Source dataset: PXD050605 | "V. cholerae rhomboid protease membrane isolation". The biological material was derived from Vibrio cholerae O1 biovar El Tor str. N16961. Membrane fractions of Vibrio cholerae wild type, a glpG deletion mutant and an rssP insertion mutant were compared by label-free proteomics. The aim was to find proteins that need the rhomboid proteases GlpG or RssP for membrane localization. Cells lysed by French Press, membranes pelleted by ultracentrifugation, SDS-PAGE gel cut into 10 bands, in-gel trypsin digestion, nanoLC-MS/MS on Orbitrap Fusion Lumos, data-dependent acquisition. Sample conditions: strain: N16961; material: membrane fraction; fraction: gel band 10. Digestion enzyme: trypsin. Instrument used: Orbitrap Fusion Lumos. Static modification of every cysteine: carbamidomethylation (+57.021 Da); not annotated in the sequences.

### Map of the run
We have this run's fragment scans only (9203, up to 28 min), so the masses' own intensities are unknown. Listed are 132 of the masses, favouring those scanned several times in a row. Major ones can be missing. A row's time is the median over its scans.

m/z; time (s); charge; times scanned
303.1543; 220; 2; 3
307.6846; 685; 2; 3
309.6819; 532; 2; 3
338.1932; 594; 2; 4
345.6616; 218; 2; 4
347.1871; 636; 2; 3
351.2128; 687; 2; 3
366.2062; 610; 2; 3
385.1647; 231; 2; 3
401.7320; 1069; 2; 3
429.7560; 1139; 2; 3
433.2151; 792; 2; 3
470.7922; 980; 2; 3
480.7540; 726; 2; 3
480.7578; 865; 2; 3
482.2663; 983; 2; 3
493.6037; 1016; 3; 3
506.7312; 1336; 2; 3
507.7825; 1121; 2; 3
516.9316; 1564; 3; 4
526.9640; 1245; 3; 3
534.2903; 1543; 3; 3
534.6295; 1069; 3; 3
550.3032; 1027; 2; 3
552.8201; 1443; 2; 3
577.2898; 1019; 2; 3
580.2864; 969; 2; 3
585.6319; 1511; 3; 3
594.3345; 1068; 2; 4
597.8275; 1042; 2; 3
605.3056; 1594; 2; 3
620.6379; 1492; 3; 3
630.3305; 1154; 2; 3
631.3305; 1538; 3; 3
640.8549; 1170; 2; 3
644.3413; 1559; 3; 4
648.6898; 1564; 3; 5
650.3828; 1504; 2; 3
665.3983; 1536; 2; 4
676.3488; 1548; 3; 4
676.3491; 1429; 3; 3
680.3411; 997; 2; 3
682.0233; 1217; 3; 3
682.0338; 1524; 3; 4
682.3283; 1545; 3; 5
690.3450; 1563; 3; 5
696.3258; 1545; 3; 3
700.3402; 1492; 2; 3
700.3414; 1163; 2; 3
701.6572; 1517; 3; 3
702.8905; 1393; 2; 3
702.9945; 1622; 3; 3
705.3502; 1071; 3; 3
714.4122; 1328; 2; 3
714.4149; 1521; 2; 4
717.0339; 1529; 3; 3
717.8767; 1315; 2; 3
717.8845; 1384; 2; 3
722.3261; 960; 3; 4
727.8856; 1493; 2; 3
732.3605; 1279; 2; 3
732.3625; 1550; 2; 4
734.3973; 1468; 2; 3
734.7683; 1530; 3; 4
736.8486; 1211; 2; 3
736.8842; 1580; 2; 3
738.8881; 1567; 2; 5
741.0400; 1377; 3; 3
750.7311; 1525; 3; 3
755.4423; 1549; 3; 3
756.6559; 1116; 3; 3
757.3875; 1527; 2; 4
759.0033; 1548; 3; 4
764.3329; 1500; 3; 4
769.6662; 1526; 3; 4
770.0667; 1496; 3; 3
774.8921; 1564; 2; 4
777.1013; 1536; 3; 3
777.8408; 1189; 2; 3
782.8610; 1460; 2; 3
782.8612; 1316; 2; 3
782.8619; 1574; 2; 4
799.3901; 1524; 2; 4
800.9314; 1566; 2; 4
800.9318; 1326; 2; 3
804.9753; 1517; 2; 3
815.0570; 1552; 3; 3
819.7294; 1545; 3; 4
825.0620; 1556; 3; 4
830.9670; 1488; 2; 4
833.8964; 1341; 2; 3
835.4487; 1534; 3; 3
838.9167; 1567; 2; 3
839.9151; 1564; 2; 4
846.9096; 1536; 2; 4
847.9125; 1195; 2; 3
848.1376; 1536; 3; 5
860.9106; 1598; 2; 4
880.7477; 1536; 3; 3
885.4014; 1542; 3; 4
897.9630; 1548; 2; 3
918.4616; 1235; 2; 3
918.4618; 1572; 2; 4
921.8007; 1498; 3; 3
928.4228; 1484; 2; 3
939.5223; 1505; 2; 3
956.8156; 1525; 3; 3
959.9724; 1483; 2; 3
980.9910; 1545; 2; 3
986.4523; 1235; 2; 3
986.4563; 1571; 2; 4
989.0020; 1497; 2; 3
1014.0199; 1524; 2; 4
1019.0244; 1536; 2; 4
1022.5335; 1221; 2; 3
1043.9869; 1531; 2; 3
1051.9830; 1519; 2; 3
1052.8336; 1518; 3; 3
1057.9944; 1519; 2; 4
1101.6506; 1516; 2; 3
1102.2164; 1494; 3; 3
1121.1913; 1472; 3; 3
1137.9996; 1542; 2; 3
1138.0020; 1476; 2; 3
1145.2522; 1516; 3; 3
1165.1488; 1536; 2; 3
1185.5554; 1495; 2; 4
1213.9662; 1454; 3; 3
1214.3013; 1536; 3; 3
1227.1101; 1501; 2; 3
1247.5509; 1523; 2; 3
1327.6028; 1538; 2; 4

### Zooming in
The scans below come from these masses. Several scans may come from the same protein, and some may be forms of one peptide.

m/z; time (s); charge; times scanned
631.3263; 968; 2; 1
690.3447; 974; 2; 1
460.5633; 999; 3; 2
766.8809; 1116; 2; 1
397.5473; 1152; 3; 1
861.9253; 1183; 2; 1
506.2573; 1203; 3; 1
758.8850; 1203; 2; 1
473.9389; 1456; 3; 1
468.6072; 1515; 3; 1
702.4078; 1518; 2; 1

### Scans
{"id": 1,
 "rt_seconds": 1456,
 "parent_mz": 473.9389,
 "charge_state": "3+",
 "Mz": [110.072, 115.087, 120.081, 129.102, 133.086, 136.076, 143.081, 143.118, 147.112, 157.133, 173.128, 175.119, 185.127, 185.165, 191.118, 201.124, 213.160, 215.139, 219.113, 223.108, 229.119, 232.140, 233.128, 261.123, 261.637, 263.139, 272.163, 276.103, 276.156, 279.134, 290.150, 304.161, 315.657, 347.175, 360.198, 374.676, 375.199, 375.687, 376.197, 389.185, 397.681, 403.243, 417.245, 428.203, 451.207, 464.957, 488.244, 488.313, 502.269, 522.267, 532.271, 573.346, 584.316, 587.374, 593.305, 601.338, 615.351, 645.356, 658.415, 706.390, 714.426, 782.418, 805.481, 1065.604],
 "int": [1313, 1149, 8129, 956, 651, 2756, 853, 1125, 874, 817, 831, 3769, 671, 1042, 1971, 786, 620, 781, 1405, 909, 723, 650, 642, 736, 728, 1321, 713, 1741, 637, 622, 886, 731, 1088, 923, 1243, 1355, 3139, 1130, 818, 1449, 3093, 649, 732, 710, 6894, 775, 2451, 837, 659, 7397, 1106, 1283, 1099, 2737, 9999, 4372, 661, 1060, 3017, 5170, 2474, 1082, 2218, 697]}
Likeliest peptide: LVM(ox)QLLLAFAER
How sure: very high
Source protein: Nucleoid occlusion factor SlmA (slmA, Q9KVD2)
Marked peaks:
593.31,y5
120.08,imm. F
522.27,y4
706.39,y6
601.34,b5
175.12,y1
375.20,y3
714.43,b6
191.12,internal AF-CO
276.10,internal M(ox)Q
389.19,internal M(ox)QL
219.11,internal AF
573.35,a5
360.20,b3
584.32,b5-NH3
645.36,y11-NH3(2+)
185.17,a2
290.15,internal AFA
157.13,internal LA-CO
304.16,y2
261.64,y4(2+)
185.13,internal LA
502.27,internal M(ox)QLL
213.16,b2

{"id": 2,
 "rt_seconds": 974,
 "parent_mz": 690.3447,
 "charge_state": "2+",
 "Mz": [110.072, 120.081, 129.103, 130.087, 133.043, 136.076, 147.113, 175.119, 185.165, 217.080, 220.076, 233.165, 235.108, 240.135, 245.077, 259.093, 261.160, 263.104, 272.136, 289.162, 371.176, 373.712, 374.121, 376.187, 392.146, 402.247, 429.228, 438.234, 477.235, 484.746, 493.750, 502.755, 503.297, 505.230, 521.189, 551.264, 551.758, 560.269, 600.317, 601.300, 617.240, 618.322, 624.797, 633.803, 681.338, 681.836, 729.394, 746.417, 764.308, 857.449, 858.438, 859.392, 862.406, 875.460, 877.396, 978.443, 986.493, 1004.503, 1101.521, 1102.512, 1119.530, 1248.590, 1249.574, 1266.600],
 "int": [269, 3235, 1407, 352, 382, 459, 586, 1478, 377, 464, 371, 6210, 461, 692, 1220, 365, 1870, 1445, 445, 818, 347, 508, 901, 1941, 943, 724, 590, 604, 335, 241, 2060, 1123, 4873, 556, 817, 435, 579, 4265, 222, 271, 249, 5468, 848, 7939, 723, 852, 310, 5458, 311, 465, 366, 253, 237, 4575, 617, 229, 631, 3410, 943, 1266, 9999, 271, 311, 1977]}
Likeliest peptide: IFDEEKDTLNR
How sure: very high
Source protein: Nucleoid occlusion factor SlmA (slmA, Q9KVD2)
Marked peaks:
1119.53,y9
633.80,y10(2+)
233.17,a2
618.32,y5
746.42,y6
503.30,y4
875.46,y7
560.27,y9(2+)
1004.50,y8
120.08,imm. F
493.75,y8-H2O(2+)
1266.60,y10
376.19,b3
261.16,b2
175.12,y1
263.10,internal FD
1102.51,y9-NH3
245.08,internal DE
502.76,y8(2+)
392.15,internal FDE
1101.52,y9-H2O
374.12,internal DEE
681.84,p-NH3(2+)
624.80,y10-H2O(2+)
289.16,y2
521.19,internal FDEE
402.25,y3
681.34,p-H2O(2+)
986.49,y8-H2O
877.40,b7
438.23,y7(2+)
429.23,y7-H2O(2+)
551.76,y9-NH3(2+)
505.23,b4
373.71,y6(2+)
857.45,y7-H2O
217.08,internal DT
235.11,internal FD-CO
272.14,y2-NH3
551.26,y9-H2O(2+)
858.44,y7-NH3
259.09,internal EE
477.24,a4
1249.57,y10-NH3
729.39,y6-NH3
1248.59,y10-H2O
601.30,y5-NH3
859.39,b7-H2O
978.44,b8
600.32,y5-H2O

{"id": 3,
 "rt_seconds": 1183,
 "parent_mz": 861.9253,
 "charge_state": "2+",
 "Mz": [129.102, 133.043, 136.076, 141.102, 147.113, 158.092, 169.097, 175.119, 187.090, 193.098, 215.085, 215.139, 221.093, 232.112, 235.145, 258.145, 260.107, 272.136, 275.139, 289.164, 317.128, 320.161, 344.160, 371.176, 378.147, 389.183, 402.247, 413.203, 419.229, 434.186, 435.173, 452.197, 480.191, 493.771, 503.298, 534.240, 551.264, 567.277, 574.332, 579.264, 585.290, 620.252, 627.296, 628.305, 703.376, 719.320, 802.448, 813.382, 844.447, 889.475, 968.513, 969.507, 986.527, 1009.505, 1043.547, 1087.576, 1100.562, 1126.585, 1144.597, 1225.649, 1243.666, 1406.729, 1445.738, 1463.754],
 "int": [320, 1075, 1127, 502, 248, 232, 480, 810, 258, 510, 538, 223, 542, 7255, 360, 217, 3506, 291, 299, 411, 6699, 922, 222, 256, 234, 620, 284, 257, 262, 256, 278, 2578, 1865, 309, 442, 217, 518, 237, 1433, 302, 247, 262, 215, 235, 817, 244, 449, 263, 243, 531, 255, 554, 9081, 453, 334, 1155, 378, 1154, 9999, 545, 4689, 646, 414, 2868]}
Likeliest peptide: CVGYVGTPSVEATINR
How sure: very high
Source protein: Delta 1-pyrroline-5-carboxylate dehydrogenase domain protein (VC_A1072, Q9KKN0)
Marked peaks:
1144.60,y11
986.53,y9
232.11,a2
317.13,b3
1243.67,y12
260.11,b2
1463.75,y14
452.20,a4
480.19,b4
574.33,y5
1087.58,y10
1126.59,y11-H2O
136.08,imm. Y
133.04,a1
320.16,internal VGY
703.38,y6
175.12,y1
1406.73,y13
969.51,y9-NH3
1225.65,y12-H2O
221.09,internal GY
889.48,y8
551.26,a5
193.10,internal GY-CO
802.45,y7
503.30,y4
1445.74,y14-H2O
289.16,y2
493.77,y9(2+)
579.26,b5
272.14,y2-NH3
402.25,y3
419.23,internal VGYV
413.20,internal PSVE
968.51,y9-H2O
585.29,internal PSVEAT
719.32,b7-H2O
158.09,y1-NH3
215.14,internal TI
258.15,internal VGT

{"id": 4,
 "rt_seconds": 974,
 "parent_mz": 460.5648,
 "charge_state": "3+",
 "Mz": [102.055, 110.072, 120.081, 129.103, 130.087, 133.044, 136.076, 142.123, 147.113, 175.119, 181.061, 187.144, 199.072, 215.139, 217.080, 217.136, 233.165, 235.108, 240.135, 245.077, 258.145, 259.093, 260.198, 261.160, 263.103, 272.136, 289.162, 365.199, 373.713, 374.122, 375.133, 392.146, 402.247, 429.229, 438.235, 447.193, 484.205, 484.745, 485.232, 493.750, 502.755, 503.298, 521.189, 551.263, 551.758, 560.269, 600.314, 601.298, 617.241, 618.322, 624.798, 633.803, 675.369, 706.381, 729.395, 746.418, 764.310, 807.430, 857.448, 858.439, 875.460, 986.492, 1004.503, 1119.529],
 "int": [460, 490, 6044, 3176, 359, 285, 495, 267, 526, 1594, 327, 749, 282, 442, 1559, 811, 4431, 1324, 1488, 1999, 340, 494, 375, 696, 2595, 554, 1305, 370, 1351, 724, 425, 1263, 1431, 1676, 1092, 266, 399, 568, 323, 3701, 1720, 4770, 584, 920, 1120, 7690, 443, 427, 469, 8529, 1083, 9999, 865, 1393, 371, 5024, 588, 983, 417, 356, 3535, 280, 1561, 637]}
Same neutral mass as scan 2, at another charge and at about the same time. The peaks in common include that scan's y6(2+), y7, y7(2+), y8, y8(2+), y9, y9(2+) and y10(2+).
Likeliest peptide: IFDEEKDTLNR
How sure: very high
Source protein: Nucleoid occlusion factor SlmA (slmA, Q9KVD2)
Marked peaks:
633.80,y10(2+)
618.32,y5
560.27,y9(2+)
120.08,imm. F
746.42,y6
503.30,y4
233.17,a2
493.75,y8-H2O(2+)
875.46,y7
263.10,internal FD
245.08,internal DE
502.76,y8(2+)
429.23,y7-H2O(2+)
175.12,y1
1004.50,y8
217.08,internal DT
240.14,internal EK-H2O
402.25,y3
373.71,y6(2+)
235.11,internal FD-CO
289.16,y2
392.15,internal FDE
551.76,y9-NH3(2+)
438.24,y7(2+)
624.80,y10-H2O(2+)
551.26,y9-H2O(2+)
187.14,internal TL-CO
374.12,internal DEE
261.16,b2
1119.53,y9
521.19,internal FDEE
272.14,y2-NH3
259.09,internal EE
102.06,imm. E
600.31,y5-H2O
215.14,internal TL
601.30,y5-NH3
857.45,y7-H2O
729.40,y6-NH3
365.20,y6-NH3(2+)
858.44,y7-NH3
258.15,internal EK
199.07,internal DT-H2O
986.49,y8-H2O

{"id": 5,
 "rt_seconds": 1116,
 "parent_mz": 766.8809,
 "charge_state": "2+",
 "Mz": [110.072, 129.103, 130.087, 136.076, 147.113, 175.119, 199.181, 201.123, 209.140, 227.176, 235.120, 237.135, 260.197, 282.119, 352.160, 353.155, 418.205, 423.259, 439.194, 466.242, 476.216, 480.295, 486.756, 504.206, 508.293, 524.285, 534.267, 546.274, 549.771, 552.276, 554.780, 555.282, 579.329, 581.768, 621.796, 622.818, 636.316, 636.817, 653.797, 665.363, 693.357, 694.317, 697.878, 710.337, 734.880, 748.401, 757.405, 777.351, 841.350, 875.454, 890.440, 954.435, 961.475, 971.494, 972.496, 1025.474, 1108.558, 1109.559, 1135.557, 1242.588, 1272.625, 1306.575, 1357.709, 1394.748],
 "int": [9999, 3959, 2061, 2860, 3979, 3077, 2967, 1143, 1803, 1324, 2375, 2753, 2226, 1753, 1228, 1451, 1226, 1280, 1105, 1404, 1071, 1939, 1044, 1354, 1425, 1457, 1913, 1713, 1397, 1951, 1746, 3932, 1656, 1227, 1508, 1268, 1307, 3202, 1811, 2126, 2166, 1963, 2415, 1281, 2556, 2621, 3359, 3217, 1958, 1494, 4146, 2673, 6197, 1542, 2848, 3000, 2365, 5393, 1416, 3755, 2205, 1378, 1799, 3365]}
Likeliest peptide: ILSGHALM(ox)FENER
How sure: very high
Source protein: Nucleoid occlusion factor SlmA (slmA, Q9KVD2)
Marked peaks:
110.07,imm. H
961.48,y8-CH4SO
890.44,y7-CH4SO
1242.59,y11-CH4SO
777.35,y6-CH4SO
175.12,y1
1025.47,y8
199.18,a2
954.44,y7
734.88,p-CH4SO(2+)
694.32,y5
841.35,y6
480.30,a5
653.80,y11(2+)
282.12,internal SGH
579.33,b6
621.80,y11-CH4SO(2+)
353.16,internal SGHA
508.29,b5
549.77,y9-CH4SO(2+)
1306.58,y11
227.18,b2
710.34,y12(2+)
581.77,y9(2+)
418.21,y3

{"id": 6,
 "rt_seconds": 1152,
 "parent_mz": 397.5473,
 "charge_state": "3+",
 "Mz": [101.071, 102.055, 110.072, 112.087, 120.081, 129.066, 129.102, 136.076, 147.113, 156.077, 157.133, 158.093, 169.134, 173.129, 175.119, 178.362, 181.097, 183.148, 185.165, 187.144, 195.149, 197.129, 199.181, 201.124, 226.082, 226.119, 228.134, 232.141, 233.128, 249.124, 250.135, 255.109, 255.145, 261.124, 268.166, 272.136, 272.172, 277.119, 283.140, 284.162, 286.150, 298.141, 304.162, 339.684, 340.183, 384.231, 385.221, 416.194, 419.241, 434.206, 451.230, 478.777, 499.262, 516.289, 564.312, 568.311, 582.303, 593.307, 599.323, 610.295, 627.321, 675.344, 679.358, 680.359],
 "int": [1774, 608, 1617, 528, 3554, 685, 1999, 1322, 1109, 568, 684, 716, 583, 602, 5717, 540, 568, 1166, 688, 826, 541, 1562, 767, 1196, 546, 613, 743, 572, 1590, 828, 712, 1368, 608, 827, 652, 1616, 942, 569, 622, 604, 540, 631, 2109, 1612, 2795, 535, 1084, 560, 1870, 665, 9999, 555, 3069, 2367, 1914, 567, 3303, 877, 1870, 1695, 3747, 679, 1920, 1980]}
Likeliest peptide: DRINQLFER
How sure: very high
Source protein: Nucleoid occlusion factor SlmA (slmA, Q9KVD2)
Marked peaks:
451.23,y3
175.12,y1
627.32,b5
120.08,imm. F
499.26,b4
304.16,y2
564.31,y4
599.32,a5
101.07,imm. Q
610.30,b5-NH3
272.14,b2
255.11,b2-NH3
385.22,b3
249.12,internal FE-CO
228.13,internal IN
158.09,y1-NH3
250.14,b4(2+)
675.34,y5-NH3
434.21,y3-NH3
226.12,y3(2+)
102.06,imm. E
277.12,internal FE
286.15,y2-H2O
112.09,imm. R-NH3

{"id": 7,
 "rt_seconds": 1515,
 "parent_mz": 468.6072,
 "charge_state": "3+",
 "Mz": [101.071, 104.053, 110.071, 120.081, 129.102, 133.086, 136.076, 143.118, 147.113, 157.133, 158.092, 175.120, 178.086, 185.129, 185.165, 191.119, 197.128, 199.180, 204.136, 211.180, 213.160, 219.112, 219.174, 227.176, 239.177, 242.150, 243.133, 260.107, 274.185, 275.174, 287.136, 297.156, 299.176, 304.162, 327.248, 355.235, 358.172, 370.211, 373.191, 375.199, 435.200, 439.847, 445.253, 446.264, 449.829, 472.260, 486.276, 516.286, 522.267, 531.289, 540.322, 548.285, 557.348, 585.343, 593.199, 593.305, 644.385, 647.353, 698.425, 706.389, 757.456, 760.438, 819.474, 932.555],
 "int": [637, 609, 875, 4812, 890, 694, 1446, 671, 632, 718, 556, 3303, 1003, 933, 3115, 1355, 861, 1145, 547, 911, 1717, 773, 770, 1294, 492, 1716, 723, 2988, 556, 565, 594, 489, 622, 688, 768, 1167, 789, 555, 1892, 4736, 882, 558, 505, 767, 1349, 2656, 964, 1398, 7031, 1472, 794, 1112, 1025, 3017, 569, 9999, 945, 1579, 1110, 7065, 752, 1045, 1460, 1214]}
Against scan 1, this peptide measures about 16.00 Da lighter. Shared peaks include that scan's b2, y1, y2, y3, y4, y5 and y6. Moved by the same mass: that scan's b5 to 585.34, b6 to 698.43.
Likeliest peptide: LVMQLLLAFAER
How sure: very high
Source protein: Nucleoid occlusion factor SlmA (slmA, Q9KVD2)
Marked peaks:
593.31,y5
706.39,y6
522.27,y4
120.08,imm. F
375.20,y3
175.12,y1
185.17,a2
585.34,b5
260.11,internal MQ
472.26,b4
373.19,internal MQL
213.16,b2
242.15,internal QL
819.47,y7
191.12,internal AF-CO
227.18,internal LL
932.56,y8
355.24,internal QLL
199.18,internal LL-CO
698.43,b6
557.35,a5
486.28,internal MQLL
185.13,internal LA
358.17,y3-NH3
219.11,internal AF
157.13,internal LA-CO
304.16,y2
101.07,imm. Q
104.05,imm. M
287.14,y2-NH3
158.09,y1-NH3
297.16,y5(2+)

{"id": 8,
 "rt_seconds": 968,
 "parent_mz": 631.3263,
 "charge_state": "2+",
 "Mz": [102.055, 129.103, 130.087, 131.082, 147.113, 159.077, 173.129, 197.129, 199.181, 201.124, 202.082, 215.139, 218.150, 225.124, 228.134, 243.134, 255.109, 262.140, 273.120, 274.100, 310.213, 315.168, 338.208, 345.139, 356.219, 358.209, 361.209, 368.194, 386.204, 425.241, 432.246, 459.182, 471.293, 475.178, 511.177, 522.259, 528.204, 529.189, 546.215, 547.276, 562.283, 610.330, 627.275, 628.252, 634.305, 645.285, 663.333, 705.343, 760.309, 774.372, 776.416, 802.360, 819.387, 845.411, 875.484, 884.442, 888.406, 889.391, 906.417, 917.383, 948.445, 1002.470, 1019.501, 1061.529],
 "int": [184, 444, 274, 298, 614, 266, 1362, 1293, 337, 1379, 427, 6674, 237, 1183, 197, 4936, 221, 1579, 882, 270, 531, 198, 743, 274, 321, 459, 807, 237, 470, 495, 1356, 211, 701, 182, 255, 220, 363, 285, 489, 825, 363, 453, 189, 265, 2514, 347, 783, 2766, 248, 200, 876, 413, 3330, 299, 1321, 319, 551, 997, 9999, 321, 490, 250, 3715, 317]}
Likeliest peptide: SLLENSM(ox)PGVAK
How sure: very high
Source protein: Delta 1-pyrroline-5-carboxylate dehydrogenase domain protein (VC_A1072, Q9KKN0)
Marked peaks:
201.12,b2
173.13,a2
471.29,y5
147.11,y1
888.41,b8
425.24,b4-H2O
948.45,y9
129.10,y1-H2O
884.44,y9-CH4SO
1061.53,y10
130.09,y1-NH3
218.15,y2
522.26,y10-H2O(2+)
102.06,imm. E
Further peaks fit a co-eluting peptide: ELISNASDAVDK/2 at m/z 631.32, with b2 243.13, y2 262.14, b3 356.22, y3 361.21, y4 432.25, y5 547.28, y6 634.31, y7 705.34, y8 819.39, y9 906.42, y10 1019.50

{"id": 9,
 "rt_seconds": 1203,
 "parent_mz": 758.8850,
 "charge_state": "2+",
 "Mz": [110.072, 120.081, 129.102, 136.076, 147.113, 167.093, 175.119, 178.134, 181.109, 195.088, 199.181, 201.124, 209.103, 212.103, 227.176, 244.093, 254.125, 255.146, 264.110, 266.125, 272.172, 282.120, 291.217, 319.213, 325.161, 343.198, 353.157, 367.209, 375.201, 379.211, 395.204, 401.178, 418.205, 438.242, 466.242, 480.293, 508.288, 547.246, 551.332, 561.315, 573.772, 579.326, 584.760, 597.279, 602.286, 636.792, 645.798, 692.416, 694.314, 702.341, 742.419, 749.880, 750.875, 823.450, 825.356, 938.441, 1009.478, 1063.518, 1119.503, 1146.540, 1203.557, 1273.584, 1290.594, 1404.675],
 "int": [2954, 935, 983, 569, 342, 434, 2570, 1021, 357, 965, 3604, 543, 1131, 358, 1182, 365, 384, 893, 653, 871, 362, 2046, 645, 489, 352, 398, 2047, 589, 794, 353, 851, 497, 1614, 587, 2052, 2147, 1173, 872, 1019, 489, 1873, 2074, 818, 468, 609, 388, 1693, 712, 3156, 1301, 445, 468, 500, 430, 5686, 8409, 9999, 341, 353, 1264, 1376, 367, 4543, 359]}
Compared with scan 5, this peptide measures about 15.99 Da lighter. Recurring here: that scan's b2, b5, b6, y1, y3 and y5. Shifted by that mass, divided by the ion's charge: scan 5's y6 to 825.36, y7 to 938.44, y8 to 1009.48, y9(2+) to 573.77, y11 to 1290.59.
Likeliest peptide: ILSGHALMFENER
How sure: very high
Source protein: Nucleoid occlusion factor SlmA (slmA, Q9KVD2)
Marked peaks:
1009.48,y8
938.44,y7
825.36,y6
1290.59,y11
199.18,a2
694.31,y5
110.07,imm. H
175.12,y1
480.29,a5
579.33,b6
353.16,internal SGHA
282.12,internal SGH
573.77,y9(2+)
645.80,y11(2+)
418.21,y3
1203.56,y10
702.34,y12(2+)
1146.54,y9
227.18,b2
508.29,b5
209.10,internal HA
551.33,a6
195.09,internal GH
120.08,imm. F
547.25,y4
266.13,internal GHA
395.20,internal LSGH
692.42,b7
264.11,internal SGH-H2O
602.29,y10(2+)
201.12,internal LS
401.18,y3-NH3
561.32,b6-H2O
749.88,p-H2O(2+)
167.09,internal GH-CO
823.45,b8
636.79,y11-H2O(2+)
244.09,internal EN
181.11,internal HA-CO
379.21,internal GHAL

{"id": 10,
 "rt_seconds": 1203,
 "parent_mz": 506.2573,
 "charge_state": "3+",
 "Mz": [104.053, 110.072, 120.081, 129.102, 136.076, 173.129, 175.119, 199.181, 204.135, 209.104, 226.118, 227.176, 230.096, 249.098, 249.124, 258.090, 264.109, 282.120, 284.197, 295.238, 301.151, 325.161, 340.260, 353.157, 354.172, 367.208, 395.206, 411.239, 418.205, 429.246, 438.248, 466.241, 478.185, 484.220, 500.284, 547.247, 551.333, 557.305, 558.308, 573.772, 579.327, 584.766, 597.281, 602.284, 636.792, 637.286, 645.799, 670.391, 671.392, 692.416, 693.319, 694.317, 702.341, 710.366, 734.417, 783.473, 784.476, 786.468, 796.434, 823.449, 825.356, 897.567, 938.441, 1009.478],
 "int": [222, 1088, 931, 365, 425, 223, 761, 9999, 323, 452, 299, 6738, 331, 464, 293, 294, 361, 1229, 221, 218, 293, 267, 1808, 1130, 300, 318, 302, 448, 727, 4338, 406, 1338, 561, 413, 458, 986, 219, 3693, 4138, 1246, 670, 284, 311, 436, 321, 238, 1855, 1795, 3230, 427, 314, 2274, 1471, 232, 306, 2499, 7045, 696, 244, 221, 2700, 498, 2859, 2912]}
Same neutral mass as scan 9, in a different charge state and at about the same time. Shared peaks include scan 9's y5, y6, y7, y8, y9(2+), y10(2+), y11(2+) and y12(2+).
Likeliest peptide: ILSGHALMFENER
How sure: very high
Source protein: Nucleoid occlusion factor SlmA (slmA, Q9KVD2)
Marked peaks:
199.18,a2
227.18,b2
1009.48,y8
938.44,y7
825.36,y6
694.32,y5
645.80,y11(2+)
702.34,y12(2+)
573.77,y9(2+)
282.12,internal SGH
353.16,internal SGHA
110.07,imm. H
547.25,y4
120.08,imm. F
175.12,y1
418.21,y3
579.33,b6
209.10,internal HA
602.28,y10(2+)
692.42,b7
264.11,internal SGH-H2O
636.79,y11-H2O(2+)
395.21,internal LSGH
637.29,y11-NH3(2+)
104.05,imm. M
823.45,b8
551.33,a6
Further peaks fit a co-eluting peptide: IILLGAPGAGK/2 at m/z 505.32, with y2 204.14, b3 340.26, y5 429.25, y6 500.28, y7 557.31, y8 670.39, y9 783.47

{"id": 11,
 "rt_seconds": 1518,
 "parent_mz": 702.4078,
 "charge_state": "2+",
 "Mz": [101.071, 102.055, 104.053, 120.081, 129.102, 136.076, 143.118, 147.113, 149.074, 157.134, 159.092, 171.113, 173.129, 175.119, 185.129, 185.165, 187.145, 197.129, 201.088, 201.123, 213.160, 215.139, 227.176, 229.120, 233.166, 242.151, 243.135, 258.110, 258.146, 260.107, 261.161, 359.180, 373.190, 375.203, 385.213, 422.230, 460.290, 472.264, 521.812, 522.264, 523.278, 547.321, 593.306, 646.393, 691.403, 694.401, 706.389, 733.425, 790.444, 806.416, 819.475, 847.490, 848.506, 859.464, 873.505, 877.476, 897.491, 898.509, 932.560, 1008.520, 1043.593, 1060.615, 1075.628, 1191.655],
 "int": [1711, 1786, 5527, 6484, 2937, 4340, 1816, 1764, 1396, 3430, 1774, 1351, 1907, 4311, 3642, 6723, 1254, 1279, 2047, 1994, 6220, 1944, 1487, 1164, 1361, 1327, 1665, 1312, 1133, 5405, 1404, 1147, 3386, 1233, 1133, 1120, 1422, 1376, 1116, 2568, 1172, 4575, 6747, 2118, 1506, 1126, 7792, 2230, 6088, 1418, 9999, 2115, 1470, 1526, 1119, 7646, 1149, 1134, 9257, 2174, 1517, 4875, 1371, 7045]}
The same neutral mass as scan 7, in a different charge state and at about the same time. Recurring here: that scan's b4, y1, y3, y4, y5, y6, y7 and y8.
Likeliest peptide: LVMQLLLAFAER
How sure: very high
Source protein: Nucleoid occlusion factor SlmA (slmA, Q9KVD2)
Marked peaks:
819.48,y7
932.56,y8
706.39,y6
1191.66,y10
593.31,y5
185.17,a2
120.08,imm. F
213.16,b2
104.05,imm. M
260.11,internal MQ
1060.62,y9
175.12,y1
373.19,internal MQL
522.26,y4
201.09,internal AE
102.06,imm. E
101.07,imm. Q
1043.59,y9-NH3
227.18,internal LL
472.26,b4
242.15,internal QL
375.20,y3
521.81,y9-H2O(2+)
Further peaks fit a co-eluting peptide: IAAEMVDSM(ox)MMSGSVSAITR/3 at m/z 701.65, with b2 185.13, y4 460.29, y5 547.32, y6 646.39, y7 733.43, y8 790.44, y9 877.48, y10 1008.52

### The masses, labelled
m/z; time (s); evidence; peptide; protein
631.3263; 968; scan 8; SLLENSM(ox)PGVAK; Delta 1-pyrroline-5-carboxylate dehydrogenase domain protein (Q9KKN0)
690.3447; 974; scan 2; IFDEEKDTLNR; slmA
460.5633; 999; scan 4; IFDEEKDTLNR; slmA
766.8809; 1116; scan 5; ILSGHALM(ox)FENER; slmA
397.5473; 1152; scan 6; DRINQLFER; slmA
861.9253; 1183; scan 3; CVGYVGTPSVEATINR; Delta 1-pyrroline-5-carboxylate dehydrogenase domain protein (Q9KKN0)
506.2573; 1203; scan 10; ILSGHALMFENER; slmA
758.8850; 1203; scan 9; ILSGHALMFENER; slmA
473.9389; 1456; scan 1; LVM(ox)QLLLAFAER; slmA
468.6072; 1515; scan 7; LVMQLLLAFAER; slmA
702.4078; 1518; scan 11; LVMQLLLAFAER; slmA

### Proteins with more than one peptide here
- Scans 1, 2, 4, 5, 6, 7, 9, 10 and 11: 4 peptides of Nucleoid occlusion factor SlmA (slmA, Q9KVD2). These scans cover residues 75-85, 88-99, 106-118 and 121-129 of its 196 residues.
- Scans 3 and 8: 2 peptides of Delta 1-pyrroline-5-carboxylate dehydrogenase domain protein (VC_A1072, Q9KKN0). These scans cover residues 35-46 and 157-172 of its 232 residues.